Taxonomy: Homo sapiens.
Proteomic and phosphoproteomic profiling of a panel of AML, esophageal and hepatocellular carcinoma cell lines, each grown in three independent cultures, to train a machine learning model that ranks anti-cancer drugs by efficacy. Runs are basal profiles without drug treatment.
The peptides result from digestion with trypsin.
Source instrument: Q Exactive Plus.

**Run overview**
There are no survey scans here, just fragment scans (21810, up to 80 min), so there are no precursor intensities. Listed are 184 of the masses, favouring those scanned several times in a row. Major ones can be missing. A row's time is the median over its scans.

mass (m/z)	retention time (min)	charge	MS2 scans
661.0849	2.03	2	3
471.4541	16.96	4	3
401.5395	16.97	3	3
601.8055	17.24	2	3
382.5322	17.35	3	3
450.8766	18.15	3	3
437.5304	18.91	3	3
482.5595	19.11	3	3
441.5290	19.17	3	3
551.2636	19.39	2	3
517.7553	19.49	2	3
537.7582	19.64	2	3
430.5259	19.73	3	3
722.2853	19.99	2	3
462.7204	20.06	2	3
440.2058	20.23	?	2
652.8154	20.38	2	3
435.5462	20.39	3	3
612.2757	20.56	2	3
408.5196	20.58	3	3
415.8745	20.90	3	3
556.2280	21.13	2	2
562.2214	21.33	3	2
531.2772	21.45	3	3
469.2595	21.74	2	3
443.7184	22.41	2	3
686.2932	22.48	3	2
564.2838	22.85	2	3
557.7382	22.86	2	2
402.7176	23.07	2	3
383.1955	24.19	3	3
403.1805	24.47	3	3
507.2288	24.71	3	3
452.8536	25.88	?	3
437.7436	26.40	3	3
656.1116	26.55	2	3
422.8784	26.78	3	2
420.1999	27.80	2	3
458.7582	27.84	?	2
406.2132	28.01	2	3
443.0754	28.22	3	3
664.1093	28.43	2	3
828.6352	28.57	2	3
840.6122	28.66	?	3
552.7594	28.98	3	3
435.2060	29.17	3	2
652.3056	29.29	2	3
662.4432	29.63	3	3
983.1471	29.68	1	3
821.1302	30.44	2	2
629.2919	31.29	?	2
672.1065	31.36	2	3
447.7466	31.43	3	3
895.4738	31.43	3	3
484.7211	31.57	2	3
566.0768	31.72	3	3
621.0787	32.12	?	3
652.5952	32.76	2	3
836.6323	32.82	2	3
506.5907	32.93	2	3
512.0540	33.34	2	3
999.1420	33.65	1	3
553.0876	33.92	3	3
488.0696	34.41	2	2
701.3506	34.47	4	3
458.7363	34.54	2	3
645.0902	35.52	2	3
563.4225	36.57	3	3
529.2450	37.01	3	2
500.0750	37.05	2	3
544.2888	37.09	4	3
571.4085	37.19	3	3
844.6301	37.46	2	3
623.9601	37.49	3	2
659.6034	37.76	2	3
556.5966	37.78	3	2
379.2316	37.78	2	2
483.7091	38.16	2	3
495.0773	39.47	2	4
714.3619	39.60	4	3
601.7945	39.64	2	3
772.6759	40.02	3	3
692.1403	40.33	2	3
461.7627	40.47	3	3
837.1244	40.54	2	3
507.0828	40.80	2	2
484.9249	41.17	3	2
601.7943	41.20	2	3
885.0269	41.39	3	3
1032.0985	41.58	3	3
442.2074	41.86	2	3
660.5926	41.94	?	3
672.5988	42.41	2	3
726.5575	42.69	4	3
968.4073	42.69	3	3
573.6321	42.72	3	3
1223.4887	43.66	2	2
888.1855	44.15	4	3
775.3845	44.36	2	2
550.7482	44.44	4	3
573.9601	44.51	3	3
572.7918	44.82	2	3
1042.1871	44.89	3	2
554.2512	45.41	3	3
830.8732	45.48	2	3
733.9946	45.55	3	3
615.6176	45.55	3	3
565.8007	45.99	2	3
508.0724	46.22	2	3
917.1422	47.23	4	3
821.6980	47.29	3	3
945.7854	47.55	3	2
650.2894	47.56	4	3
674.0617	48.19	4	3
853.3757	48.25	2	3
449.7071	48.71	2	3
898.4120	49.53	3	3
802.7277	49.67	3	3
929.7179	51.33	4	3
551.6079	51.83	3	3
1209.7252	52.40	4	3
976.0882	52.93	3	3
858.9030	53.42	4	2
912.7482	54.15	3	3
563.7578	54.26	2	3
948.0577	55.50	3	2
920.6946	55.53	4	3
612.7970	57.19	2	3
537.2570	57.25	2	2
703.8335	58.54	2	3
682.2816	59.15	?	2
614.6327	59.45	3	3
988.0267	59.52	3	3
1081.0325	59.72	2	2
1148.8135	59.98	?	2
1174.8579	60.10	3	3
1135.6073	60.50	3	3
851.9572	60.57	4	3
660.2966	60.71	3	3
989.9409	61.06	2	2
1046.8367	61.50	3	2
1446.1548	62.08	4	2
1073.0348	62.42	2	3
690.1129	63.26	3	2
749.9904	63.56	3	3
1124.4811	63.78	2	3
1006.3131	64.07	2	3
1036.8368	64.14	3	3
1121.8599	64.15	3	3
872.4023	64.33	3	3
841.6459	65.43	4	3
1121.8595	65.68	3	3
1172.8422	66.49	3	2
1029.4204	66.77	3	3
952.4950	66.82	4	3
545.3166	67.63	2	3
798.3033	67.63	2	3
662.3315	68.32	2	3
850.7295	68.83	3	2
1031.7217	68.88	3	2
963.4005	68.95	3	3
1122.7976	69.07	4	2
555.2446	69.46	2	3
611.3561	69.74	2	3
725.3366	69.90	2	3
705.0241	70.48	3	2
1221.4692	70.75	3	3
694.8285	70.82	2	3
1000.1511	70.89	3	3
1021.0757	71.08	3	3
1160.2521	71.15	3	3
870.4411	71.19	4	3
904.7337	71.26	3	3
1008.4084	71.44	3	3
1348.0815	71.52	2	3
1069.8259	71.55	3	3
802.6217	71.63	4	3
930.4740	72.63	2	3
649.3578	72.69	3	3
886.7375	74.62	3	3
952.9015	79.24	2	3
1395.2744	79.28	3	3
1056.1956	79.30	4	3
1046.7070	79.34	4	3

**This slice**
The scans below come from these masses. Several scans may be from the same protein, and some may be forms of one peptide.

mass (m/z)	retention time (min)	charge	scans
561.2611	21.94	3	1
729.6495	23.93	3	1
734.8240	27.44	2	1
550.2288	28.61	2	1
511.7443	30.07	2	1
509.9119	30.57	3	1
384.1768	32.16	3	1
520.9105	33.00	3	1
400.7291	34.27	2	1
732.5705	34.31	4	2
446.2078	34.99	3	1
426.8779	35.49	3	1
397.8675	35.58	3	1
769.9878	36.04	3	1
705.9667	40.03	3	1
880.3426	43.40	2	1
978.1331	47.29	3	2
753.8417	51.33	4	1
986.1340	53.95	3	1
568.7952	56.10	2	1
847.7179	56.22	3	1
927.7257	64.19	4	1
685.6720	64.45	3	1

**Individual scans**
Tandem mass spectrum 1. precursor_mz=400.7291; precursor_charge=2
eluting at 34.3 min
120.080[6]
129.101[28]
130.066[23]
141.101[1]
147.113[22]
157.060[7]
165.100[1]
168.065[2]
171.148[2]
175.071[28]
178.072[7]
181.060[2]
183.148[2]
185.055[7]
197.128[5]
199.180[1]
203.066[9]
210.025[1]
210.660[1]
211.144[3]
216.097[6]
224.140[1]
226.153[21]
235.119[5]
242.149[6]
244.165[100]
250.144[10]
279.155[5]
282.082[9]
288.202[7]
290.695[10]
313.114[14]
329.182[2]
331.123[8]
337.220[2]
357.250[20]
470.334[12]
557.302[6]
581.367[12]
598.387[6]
Ranking:
- DSQILPK - 99%
Explained peaks:
244.165,y_2
129.101,y_1-18
175.071,a_2
147.113,y_1
226.153,y_2-18
357.250,y_3
313.114,b_3-18
470.334,y_4
581.367,y_5-17
203.066,b_2
331.123,b_3
185.055,b_2-18
216.097,internal SQ
598.387,y_5
242.149,internal QI
211.144,internal LP
183.148,internal LP-28
329.182,internal SQI

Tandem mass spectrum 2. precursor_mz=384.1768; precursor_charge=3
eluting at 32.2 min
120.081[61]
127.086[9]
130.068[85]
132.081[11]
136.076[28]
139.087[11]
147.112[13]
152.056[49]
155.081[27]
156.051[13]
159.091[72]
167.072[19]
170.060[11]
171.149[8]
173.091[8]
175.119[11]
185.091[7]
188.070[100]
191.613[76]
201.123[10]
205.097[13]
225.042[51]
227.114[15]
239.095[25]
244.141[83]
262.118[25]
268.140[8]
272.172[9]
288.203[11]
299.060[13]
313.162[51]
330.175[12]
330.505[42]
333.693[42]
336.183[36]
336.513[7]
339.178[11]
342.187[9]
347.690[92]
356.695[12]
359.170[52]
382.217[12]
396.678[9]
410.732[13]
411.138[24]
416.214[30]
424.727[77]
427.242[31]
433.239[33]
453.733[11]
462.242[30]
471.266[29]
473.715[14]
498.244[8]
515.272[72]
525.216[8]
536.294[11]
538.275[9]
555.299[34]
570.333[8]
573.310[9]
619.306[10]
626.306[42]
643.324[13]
Ranking:
- SRS[Phospho]PQRPGW - 98%
Explained peaks:
347.690,b_6-98^2
244.141,b_2
424.727,b_8-98^2
515.272,y_4
159.091,immonium W
359.170,y_3
313.162,b_3-98
626.306,y_5-17
262.118,y_2
411.138,b_3
227.114,b_2-17
473.715,b_8^2
205.097,y_1
643.324,y_5
382.217,internal PQR
536.294,internal PQRPG
538.275,b_5-98
396.678,b_6^2
498.244,y_4-17

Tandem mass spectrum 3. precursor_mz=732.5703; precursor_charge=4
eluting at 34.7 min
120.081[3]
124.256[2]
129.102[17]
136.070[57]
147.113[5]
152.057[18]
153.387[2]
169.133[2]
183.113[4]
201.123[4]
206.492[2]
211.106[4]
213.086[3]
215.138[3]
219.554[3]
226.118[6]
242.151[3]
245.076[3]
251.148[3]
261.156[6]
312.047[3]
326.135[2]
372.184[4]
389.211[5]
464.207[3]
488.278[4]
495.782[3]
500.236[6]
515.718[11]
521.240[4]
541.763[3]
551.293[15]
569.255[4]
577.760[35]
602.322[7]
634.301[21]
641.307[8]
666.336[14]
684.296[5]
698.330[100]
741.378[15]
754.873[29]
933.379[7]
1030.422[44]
Ranking:
- AGIPQHHPPM[Oxidation]AQNLQYPDDS[Phospho]DDEKK - 90%
Explained peaks:
698.330,b_13^2
1030.422,y_9-98
754.873,b_14^2
634.301,y_5
129.102,y_1-18
741.378,b_7
515.718,y_9-98^2
641.307,b_12^2
933.379,y_8-98
226.118,internal PQ
500.236,internal PQHH
147.113,y_1
242.151,b_3
213.086,internal PD
541.763,b_10^2
245.076,internal DE

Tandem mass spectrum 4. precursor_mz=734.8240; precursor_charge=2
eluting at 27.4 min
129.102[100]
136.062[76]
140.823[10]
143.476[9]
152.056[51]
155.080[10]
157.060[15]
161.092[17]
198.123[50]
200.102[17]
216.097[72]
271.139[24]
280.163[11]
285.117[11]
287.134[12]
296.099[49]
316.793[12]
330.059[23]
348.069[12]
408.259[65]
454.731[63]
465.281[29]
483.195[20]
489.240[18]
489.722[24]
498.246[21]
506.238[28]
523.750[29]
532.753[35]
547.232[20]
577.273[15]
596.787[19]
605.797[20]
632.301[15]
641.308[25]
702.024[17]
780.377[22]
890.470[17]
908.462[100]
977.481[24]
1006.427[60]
Ranking:
- KS[Phospho]PLGGGGGSGASSQAA - 90%
Explained peaks:
908.462,b_12-98
216.097,internal SQ
408.259,b_4-98
454.731,b_12-98^2
1006.427,b_12
198.123,b_2-98
296.099,b_2
465.281,b_5-98
506.238,b_4
641.308,b_16-98^2
271.139,y_3-18
498.246,b_13-98^2
547.232,b_13^2
605.797,b_15-98^2
161.092,y_2
200.102,internal QA
287.134,internal SQA

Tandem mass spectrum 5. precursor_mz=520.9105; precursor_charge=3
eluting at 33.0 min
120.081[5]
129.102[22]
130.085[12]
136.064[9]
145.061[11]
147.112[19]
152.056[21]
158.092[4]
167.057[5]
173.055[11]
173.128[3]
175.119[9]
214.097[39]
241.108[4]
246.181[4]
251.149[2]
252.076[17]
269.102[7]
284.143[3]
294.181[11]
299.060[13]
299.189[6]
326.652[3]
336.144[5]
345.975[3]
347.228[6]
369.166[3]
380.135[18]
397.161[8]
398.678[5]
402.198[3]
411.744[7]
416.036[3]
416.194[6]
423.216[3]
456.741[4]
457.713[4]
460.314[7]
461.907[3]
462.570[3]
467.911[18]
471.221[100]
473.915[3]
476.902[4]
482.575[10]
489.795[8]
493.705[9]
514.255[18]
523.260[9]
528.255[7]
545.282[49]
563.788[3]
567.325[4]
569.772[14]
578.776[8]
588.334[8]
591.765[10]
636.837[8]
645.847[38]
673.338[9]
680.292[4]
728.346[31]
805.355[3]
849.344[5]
Ranking: unknown

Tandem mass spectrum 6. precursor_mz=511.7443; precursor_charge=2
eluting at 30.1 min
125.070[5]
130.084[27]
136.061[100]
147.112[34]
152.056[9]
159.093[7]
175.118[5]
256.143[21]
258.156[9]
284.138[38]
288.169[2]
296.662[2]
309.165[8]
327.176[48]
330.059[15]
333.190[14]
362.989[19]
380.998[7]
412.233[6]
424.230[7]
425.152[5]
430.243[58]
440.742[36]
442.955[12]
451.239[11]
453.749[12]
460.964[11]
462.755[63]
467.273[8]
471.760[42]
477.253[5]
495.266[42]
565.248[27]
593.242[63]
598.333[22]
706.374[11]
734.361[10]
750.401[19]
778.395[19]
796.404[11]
Ranking:
- RTS[Phospho]PAPWK - 98%
Explained peaks:
462.755,p-98^2
593.242,b_5
430.243,y_3
327.176,b_3-98
495.266,b_5-98
284.138,internal PW
147.112,y_1
565.248,a_5
130.084,y_1-17
598.333,y_5
256.143,internal PW-28
778.395,b_7-98
333.190,y_2
258.156,b_2
424.230,b_4-98
159.093,immonium W
412.233,y_3-18
425.152,b_3
296.662,b_6-98^2

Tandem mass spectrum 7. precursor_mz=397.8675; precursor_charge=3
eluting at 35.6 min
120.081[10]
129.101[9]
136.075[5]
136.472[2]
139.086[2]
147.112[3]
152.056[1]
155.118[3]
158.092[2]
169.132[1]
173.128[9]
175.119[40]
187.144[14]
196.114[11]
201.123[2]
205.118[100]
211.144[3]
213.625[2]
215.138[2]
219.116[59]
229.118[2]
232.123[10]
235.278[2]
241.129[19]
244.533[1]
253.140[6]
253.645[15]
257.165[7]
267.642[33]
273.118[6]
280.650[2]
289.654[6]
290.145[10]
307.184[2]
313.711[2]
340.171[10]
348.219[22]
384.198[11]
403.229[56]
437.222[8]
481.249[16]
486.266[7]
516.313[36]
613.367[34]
Ranking:
- GRTS[Phospho]PPLLDR - 65%
- GRT[Phospho]SPPLLDR - 30%
Localization is not certain.
Explained peaks for the leading candidate:
403.229,y_3
175.119,y_1
516.313,y_4
613.367,y_5
241.129,b_5-98^2
481.249,b_5-98
384.198,b_4-98
290.145,y_2
289.654,b_6-98^2
273.118,y_2-17
158.092,b_3^2
307.184,y_5^2

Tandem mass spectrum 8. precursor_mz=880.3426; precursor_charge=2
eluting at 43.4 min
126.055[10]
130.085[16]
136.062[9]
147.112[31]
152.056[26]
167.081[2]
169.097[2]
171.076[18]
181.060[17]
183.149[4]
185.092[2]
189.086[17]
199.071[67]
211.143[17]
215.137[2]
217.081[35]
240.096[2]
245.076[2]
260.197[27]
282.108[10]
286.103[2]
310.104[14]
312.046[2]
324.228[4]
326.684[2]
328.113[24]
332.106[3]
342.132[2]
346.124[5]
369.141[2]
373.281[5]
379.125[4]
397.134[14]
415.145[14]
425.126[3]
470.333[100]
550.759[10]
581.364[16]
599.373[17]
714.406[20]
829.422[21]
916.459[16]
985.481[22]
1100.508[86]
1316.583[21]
Ranking:
- ESESEDS[Phospho]SDDEPLIK - 98%
Explained peaks:
470.333,y_4
1100.508,y_10-98
199.071,b_2-18
217.081,b_2
147.112,y_1
260.197,y_2
328.113,b_3-18
985.481,y_9-98
829.422,y_7
1316.583,y_12-98
714.406,y_6
189.086,a_2
211.143,internal PL
599.373,y_5
130.085,y_1-17
581.364,y_5-18
916.459,y_8
415.145,b_4-18
550.759,y_10-98^2
373.281,y_3
346.124,b_3
183.149,internal PL-28
324.228,internal PLI
332.106,internal SED
245.076,internal ED

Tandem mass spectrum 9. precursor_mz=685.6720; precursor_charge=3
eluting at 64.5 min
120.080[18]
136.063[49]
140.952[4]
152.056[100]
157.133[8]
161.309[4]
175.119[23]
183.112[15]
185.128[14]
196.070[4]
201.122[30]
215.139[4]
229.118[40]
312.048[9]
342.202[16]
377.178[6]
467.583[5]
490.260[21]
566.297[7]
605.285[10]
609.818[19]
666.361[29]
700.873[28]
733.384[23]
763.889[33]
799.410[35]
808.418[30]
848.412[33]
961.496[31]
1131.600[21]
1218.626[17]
Ranking:
- IDLAGSS[Phospho]LSGILDKDLSDR - 80%
- IDLAGS[Phospho]SLSGILDKDLSDR - 20%
Localization is not certain.
Explained peaks for the leading candidate:
229.118,b_2
848.412,y_7
961.496,y_8
808.418,y_16-98^2
201.122,a_2
666.361,y_12^2
700.873,y_13-98^2
733.384,y_6
175.119,y_1
1131.600,y_10
490.260,y_4
609.818,y_11^2
1218.626,y_11
342.202,b_3
185.128,internal LA
605.285,y_5
157.133,internal LA-28
566.297,y_10^2
377.178,y_3

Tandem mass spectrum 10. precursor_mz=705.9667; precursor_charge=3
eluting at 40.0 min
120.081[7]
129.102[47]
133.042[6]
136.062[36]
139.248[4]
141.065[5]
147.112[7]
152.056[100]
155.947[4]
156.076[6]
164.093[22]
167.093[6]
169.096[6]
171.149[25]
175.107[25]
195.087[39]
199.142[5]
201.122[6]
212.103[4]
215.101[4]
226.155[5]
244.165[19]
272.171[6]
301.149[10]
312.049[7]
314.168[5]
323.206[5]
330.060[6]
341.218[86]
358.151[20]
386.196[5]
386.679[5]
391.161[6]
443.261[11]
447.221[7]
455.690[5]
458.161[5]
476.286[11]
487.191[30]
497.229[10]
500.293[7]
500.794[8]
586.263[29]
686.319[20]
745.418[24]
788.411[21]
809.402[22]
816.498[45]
Ranking:
- GHYEVTGS[Phospho]DDETGKLQGSGV - 50%
- GHYEVT[Phospho]GSDDETGKLQGSGV - 25%
- GHYEVTGSDDET[Phospho]GKLQGSGV - 15%
Localization is not certain.
Explained peaks for the leading candidate:
195.087,b_2
487.191,b_4
586.263,b_5
175.107,y_2
745.418,y_8
358.151,b_3
301.149,y_4-18
447.221,y_5
167.093,a_2

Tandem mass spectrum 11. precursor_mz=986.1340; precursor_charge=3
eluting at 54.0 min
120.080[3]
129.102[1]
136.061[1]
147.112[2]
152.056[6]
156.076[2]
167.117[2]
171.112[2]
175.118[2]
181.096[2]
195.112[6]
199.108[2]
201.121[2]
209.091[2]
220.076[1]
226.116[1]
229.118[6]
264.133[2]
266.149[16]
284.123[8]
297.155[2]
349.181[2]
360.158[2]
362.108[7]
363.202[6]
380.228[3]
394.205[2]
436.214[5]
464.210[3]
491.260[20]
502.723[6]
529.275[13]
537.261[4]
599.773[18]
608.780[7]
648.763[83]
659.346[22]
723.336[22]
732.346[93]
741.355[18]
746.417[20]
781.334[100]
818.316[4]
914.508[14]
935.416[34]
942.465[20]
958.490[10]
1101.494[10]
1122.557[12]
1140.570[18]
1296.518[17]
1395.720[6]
Ranking:
- VGVPPPAQPAPGEPTPPAPPS[Phospho]PDWTSSSR - 90%
Explained peaks:
781.334,y_14^2
732.346,y_14-98^2
648.763,y_11^2
935.416,y_8
723.336,y_6
746.417,b_8
491.260,internal PPPAQ
599.773,y_11-98^2
1296.518,y_11
266.149,internal PPA
914.508,b_10
1101.494,y_10-98
284.123,internal PGE
362.108,internal PPS[Phospho]
195.112,internal PP
502.723,y_9-98^2
363.202,internal PPPA
1395.720,b_15
436.214,y_4
537.261,y_5
349.181,y_3
171.112,internal PT-28
199.108,internal PT
175.118,y_1
394.205,internal PPAQ
181.096,internal PT-18
297.155,internal PAQ
167.117,internal PP-28
129.102,a_2
226.116,internal QP

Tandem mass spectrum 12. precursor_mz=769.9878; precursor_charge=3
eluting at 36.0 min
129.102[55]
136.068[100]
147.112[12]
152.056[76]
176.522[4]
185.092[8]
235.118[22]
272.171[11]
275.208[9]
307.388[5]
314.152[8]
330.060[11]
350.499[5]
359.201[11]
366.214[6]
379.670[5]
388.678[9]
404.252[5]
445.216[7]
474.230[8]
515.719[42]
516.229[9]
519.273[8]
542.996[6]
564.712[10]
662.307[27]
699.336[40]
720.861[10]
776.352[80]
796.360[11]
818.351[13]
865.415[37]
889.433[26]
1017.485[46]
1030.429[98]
Against scan 3, this peptide measures about 619.31 Da lighter. The peaks in common include scan 3's y_1. Moved by the same mass, divided by the ion's charge: that scan's b_13^2 to 388.678 (b_7^2 here), b_14^2 to 445.216 (b_8^2 here).
Ranking:
- HPPMAQNLQYPDDS[Phospho]DDEKK - 99%
Explained peaks:
1030.429,y_9-98
776.352,b_7
129.102,y_1-18
1017.485,b_9
515.719,y_9-98^2
662.307,b_6
889.433,b_8
235.118,b_2
818.351,y_7-98
147.112,y_1
564.712,y_9^2
516.229,b_5-18
275.208,y_2
388.678,b_7^2
519.273,y_4
445.216,b_8^2
379.670,b_7-18^2
404.252,y_3

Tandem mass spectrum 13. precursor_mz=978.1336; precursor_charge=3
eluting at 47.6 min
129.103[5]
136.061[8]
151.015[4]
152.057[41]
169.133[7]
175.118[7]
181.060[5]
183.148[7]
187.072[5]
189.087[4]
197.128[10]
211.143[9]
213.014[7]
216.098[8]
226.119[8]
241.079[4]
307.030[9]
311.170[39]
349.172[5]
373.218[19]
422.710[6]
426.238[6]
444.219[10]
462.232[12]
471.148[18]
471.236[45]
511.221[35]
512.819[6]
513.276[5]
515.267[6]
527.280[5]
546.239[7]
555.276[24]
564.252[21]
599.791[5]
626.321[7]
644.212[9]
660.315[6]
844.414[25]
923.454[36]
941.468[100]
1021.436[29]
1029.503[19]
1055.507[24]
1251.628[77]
Ranking:
- HGGS[Phospho]PQPLATTPLSQEPVNPPSEASPTR - 55%
- HGGSPQPLATT[Phospho]PLSQEPVNPPSEASPTR - 20%
- HGGSPQPLAT[Phospho]TPLSQEPVNPPSEASPTR - 10%
- another sequence or form - 15%
Localization is not certain.
Explained peaks for the leading candidate:
941.468,y_9
1251.628,y_12
471.236,y_9^2
311.170,internal PVN
923.454,y_9-18
844.414,y_8
555.276,internal PLSQE
1055.507,y_10
564.252,b_11^2
1029.503,b_11-98
373.218,y_3
462.232,y_9-18^2
197.128,internal PV
644.212,b_6
211.143,internal PL
226.119,internal PQ
216.098,internal SQ
175.118,y_1
169.133,internal PV-28
183.148,internal PL-28
626.321,y_12^2
546.239,b_6-98
422.710,y_8^2
660.315,b_13-18^2
513.276,y_5-18

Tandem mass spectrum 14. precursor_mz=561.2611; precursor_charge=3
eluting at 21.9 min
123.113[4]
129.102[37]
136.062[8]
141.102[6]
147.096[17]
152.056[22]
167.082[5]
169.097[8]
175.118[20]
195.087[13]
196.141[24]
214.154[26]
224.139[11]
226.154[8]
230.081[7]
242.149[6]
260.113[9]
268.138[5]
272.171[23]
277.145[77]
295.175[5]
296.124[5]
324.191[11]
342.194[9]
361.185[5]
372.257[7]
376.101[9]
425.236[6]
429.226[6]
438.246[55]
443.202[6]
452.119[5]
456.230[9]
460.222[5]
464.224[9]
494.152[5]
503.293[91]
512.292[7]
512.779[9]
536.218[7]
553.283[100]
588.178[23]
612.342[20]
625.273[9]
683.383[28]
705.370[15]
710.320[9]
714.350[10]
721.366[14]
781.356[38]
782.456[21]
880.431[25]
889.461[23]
Ranking:
- SSPES[Phospho]PKPAPAPGSHR - 60%
- SS[Phospho]PESPKPAPAPGSHR - 10%
- another sequence or form - 30%
Localization is not certain.
Explained peaks for the leading candidate:
553.283,y_5
277.145,y_5^2
889.461,y_9
175.118,y_1
705.370,y_14-98^2
721.366,y_7
456.230,y_4
361.185,y_7^2
268.138,y_5-18^2

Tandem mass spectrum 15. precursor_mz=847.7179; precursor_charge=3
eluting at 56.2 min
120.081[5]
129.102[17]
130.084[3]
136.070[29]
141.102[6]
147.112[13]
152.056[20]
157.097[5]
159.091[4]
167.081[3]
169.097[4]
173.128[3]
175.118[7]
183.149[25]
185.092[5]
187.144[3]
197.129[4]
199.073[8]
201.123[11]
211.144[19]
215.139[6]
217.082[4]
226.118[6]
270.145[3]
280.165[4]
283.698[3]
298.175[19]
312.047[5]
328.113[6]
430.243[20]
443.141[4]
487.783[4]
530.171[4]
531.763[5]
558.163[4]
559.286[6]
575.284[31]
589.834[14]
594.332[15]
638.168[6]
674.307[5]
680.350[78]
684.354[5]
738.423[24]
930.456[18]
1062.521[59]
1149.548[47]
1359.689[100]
Ranking:
- APSEEDSLS[Phospho]SVPISPYKDEPWK - 25%
- APSEEDS[Phospho]LSSVPISPYKDEPWK - 25%
- APS[Phospho]EEDSLSSVPISPYKDEPWK - 20%
- APSEEDSLSS[Phospho]VPISPYKDEPWK - 15%
Localization is not certain.
Explained peaks for the leading candidate:
1359.689,y_11
680.350,y_11^2
1062.521,y_8
1149.548,y_9
575.284,y_9^2
183.149,internal PI-28
430.243,y_3
211.144,internal PI
298.175,internal PIS
129.102,y_1-18
147.112,y_1
201.123,internal SL
141.102,a_2
559.286,y_4
674.307,y_5
157.097,internal PS-28
531.763,y_8^2
185.092,internal PS
169.097,b_2
217.082,internal SE
280.165,internal PIS-18
197.129,internal VP
159.091,immonium W
173.128,internal SL-28
130.084,y_1-17
167.081,internal PS-18

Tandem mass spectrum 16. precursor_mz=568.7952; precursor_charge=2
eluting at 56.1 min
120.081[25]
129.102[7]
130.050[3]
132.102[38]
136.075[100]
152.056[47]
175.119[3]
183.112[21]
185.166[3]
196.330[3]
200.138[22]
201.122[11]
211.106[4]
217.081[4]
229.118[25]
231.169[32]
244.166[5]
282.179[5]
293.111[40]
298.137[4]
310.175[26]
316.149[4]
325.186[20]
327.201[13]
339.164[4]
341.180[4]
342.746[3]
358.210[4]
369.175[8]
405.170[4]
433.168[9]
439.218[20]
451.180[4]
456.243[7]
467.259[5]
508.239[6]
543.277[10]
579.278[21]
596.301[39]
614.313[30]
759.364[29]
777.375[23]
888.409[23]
Ranking:
- QVVESAYEVI - 99%
Explained peaks:
136.075,immonium Y
293.111,internal YE
596.301,b_6-18
132.102,y_1
231.169,y_2
614.313,b_6
759.364,b_7-18
310.175,b_3-17
229.118,internal VE
777.375,b_7
888.409,b_8-18
200.138,a_2
439.218,b_4-17
327.201,b_3
201.122,internal VE-28
543.277,b_5
456.243,b_4
211.106,b_2-17
298.137,internal VES-18
451.180,internal ESAY
217.081,internal ES
316.149,internal VES

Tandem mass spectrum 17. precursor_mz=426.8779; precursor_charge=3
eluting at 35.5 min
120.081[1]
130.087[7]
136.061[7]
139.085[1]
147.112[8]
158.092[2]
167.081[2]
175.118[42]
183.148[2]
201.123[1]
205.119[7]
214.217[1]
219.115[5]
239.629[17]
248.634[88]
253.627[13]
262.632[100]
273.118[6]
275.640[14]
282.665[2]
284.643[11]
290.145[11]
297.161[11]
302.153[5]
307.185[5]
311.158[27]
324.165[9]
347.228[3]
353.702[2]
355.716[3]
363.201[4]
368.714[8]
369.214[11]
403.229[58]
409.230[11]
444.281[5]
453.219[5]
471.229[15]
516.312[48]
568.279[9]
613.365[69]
Ranking:
- SGRTS[Phospho]PPLLDR - 75%
- SGRT[Phospho]SPPLLDR - 15%
- S[Phospho]GRTSPPLLDR - 10%
Localization is not certain.
Explained peaks for the leading candidate:
613.365,y_5
403.229,y_3
516.312,y_4
175.118,y_1
471.229,b_5-98
284.643,b_6-98^2
290.145,y_2
568.279,b_6-98
273.118,y_2-17
307.185,y_5^2
355.716,y_6^2
158.092,y_1-17

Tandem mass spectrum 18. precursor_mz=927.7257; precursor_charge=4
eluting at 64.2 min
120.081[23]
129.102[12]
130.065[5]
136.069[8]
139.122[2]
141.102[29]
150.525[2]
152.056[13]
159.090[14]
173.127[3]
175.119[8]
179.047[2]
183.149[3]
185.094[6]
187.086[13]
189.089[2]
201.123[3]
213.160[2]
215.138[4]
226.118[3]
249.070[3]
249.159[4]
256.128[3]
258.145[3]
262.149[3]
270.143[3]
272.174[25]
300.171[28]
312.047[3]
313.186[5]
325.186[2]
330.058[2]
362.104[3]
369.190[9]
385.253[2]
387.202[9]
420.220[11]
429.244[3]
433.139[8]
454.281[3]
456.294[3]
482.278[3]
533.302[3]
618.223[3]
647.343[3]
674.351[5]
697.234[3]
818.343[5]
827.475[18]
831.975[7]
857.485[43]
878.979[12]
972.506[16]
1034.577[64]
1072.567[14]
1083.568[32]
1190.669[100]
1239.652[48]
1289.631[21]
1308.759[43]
Ranking:
- LWSLGQDDMAIPSKPPAAS[Phospho]PEKPSALLGNSLALPR - 90%
Explained peaks:
1190.669,y_24-98^2
1034.577,y_21-98^2
1239.652,y_24^2
1308.759,y_13
1083.568,y_21^2
300.171,b_2
272.174,y_2
827.475,y_8
159.090,immonium W
369.190,b_3-18
387.202,b_3
433.139,internal DDMA
175.119,y_1
831.975,y_16^2
185.094,internal PS
313.186,internal PSK
482.278,b_4-18
456.294,y_4
173.127,internal SL-28
201.123,internal SL
362.104,internal DDM
256.128,internal PSA
258.145,internal EK
385.253,y_3

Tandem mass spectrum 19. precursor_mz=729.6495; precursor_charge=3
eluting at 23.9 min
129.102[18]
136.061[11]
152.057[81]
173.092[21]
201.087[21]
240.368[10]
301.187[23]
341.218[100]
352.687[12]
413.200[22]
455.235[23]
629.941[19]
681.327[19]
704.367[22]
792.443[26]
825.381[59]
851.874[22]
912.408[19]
Ranking:
- GRGPSPEGSSSTESS[Phospho]PEHPPK - 55%
- GRGPSPEGSSS[Phospho]TESSPEHPPK - 15%
- GRGPSPEGSSSTES[Phospho]SPEHPPK - 10%
- GRGPSPEGSSST[Phospho]ESSPEHPPK - 5%
- another sequence or form - 15%
Localization is not certain.
Explained peaks for the leading candidate:
341.218,y_3
825.381,b_9
455.235,b_5
413.200,b_9^2
704.367,y_6
681.327,b_7
912.408,b_10
129.102,y_1-18
352.687,y_6^2

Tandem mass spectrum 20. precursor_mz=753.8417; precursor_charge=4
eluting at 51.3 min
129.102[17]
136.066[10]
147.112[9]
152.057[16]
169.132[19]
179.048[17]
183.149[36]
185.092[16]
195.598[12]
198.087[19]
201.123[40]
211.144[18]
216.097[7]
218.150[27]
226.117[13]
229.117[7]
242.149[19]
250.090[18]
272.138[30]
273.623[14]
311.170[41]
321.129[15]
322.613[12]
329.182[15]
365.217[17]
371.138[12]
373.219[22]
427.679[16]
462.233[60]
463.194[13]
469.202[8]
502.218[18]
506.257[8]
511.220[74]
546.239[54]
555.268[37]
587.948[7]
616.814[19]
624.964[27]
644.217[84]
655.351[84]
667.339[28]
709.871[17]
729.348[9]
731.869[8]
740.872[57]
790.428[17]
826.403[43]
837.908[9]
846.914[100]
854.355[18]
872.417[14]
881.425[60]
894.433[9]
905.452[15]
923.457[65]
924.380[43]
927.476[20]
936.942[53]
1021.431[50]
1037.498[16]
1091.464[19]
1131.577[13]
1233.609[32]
Ranking:
- HGGS[Phospho]PQPLATTPLSQEPVNPPSEAS[Phospho]PTR - 70%
- HGGS[Phospho]PQPLATTPLSQEPVNPPS[Phospho]EASPTR - 15%
Localization is not certain.
Explained peaks for the leading candidate:
644.217,b_6
511.220,y_9^2
923.457,y_9-98
462.233,y_9-98^2
546.239,b_6-98
1021.431,y_9
924.380,y_8
826.403,y_8-98
311.170,internal PVN
1233.609,y_12-98
373.219,y_3
854.355,b_8
502.218,y_9-18^2
427.679,b_8^2
1037.498,y_10-98
321.129,b_4-98
329.182,internal LSQ
273.623,b_6-98^2
463.194,b_9^2
371.138,b_7^2
322.613,b_6^2
729.348,p-98^4

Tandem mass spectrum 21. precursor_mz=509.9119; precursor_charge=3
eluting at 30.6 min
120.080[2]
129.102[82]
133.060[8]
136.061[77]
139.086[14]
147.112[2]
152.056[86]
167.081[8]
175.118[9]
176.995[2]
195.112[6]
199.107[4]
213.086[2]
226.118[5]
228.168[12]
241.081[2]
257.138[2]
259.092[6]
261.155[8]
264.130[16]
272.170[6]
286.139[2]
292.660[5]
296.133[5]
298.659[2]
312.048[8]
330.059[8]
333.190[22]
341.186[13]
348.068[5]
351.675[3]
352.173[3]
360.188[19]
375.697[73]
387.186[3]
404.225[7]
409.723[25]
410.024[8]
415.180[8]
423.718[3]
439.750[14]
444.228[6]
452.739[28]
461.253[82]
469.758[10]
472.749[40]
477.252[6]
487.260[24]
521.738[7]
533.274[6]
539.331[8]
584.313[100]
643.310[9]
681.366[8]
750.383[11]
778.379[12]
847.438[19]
Ranking:
- VKEEPPS[Phospho]PPQSPR - 99%
Explained peaks:
584.313,y_5
375.697,y_7-98^2
472.749,y_9-98^2
487.260,y_4
847.438,y_8-98
341.186,y_6^2
228.168,b_2
750.383,y_7-98
175.118,y_1
415.180,b_7-18^2
681.366,y_6
521.738,y_9^2
272.170,y_2
477.252,p-98^3
292.660,y_5^2
423.718,b_8-98^2
387.186,internal KEE

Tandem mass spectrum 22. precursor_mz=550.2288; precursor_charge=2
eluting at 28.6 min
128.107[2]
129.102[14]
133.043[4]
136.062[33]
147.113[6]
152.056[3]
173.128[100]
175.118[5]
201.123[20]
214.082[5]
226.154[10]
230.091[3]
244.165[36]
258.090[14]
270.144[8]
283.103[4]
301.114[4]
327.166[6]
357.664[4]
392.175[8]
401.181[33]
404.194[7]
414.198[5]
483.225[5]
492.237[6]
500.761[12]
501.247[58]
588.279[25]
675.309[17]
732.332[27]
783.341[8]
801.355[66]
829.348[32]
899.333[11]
Ranking:
- SLS[Phospho]GSSPC[Carbamidomethyl]PK - 99%
Explained peaks:
173.128,a_2
801.355,y_8-98
501.247,y_4
244.165,y_2
401.181,y_8-98^2
732.332,y_7
588.279,y_5
201.123,b_2
675.309,y_6
258.090,internal PC[Carbamidomethyl]
129.102,y_1-18
899.333,y_8
226.154,y_2-18
270.144,b_3-98
404.194,y_3
147.113,y_1
327.166,b_4-98
414.198,b_5-98
133.043,immonium C(cam)
357.664,y_7-18^2

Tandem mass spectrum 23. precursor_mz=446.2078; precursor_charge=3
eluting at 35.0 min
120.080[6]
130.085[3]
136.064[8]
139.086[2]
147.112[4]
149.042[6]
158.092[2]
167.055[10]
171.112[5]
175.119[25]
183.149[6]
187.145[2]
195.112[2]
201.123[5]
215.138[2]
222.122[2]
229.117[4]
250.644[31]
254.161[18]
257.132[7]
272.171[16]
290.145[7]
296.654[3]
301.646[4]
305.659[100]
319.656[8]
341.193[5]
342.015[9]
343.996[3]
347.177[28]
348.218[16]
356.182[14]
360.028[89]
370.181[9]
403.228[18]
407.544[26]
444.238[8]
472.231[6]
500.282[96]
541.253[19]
Ranking:
- RPSMS[Phospho]PTPLDR - 95%
Explained peaks:
500.282,y_4
250.644,y_4^2
175.119,y_1
541.253,b_5-98
403.228,y_3
254.161,b_2
370.181,b_7-98^2
319.656,b_6-98^2
444.238,a_4
290.145,y_2
472.231,b_4
341.193,b_3
158.092,y_1-17

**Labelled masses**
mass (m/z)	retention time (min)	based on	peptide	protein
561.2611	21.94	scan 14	SSPES[Phospho]PKPAPAPGSHR (uncertain)	SRRM2, if the peptide is right
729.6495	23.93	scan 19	GRGPSPEGSSSTESS[Phospho]PEHPPK (site uncertain)	SRRM2
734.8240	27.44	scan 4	KS[Phospho]PLGGGGGSGASSQAA	MSL1
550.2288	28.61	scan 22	SLS[Phospho]GSSPC[Carbamidomethyl]PK	SRRM2
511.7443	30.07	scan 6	RTS[Phospho]PAPWK	SRRM2
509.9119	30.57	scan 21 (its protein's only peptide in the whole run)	VKEEPPS[Phospho]PPQSPR	HSF1 (rests on one peptide)
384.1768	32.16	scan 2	SRS[Phospho]PQRPGW	SRRM2
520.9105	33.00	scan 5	not assigned	-
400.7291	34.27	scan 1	DSQILPK	RPL6
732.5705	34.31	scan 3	AGIPQHHPPM[Oxidation]AQNLQYPDDS[Phospho]DDEKK	NECTIN1
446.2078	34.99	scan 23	RPSMS[Phospho]PTPLDR	SRRM2
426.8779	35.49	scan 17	SGRTS[Phospho]PPLLDR (site uncertain)	SRRM2
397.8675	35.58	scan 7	GRTS[Phospho]PPLLDR (site uncertain)	SRRM2
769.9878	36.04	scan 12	HPPMAQNLQYPDDS[Phospho]DDEKK	NECTIN1
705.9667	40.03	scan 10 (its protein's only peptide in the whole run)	GHYEVTGS[Phospho]DDETGKLQGSGV (site uncertain)	AHNAK (rests on one peptide)
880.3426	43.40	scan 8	ESESEDS[Phospho]SDDEPLIK	DEK
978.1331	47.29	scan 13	HGGS[Phospho]PQPLATTPLSQEPVNPPSEASPTR (site uncertain)	SRRM2
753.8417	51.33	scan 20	HGGS[Phospho]PQPLATTPLSQEPVNPPSEAS[Phospho]PTR (site uncertain)	SRRM2
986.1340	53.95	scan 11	VGVPPPAQPAPGEPTPPAPPS[Phospho]PDWTSSSR	PRR15
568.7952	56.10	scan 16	QVVESAYEVI	LDHA
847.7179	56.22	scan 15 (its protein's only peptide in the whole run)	APSEEDSLS[Phospho]SVPISPYKDEPWK (site uncertain)	MRPS18B (rests on one peptide)
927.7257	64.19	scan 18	LWSLGQDDMAIPSKPPAAS[Phospho]PEKPSALLGNSLALPR	DENND1A
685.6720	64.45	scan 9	IDLAGSS[Phospho]LSGILDKDLSDR (site uncertain)	SH3KBP1

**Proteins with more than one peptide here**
- Scans 2, 6, 7, 13, 17, 19, 20, 22 and 23: 8 peptides of Serine/arginine repetitive matrix protein 2 (SRRM2, Q9UQ35). These scans cover residues 374-401, 534-542, 778-787, 1644-1664, 1855-1862, 2119-2129 and 2394-2404 of its 2752 residues. Scan 14 may belong here too.
- Scans 3 and 12: 2 peptides of Nectin-1 (NECTIN1, Q15223). These scans cover residues 403-427 of its 517 residues.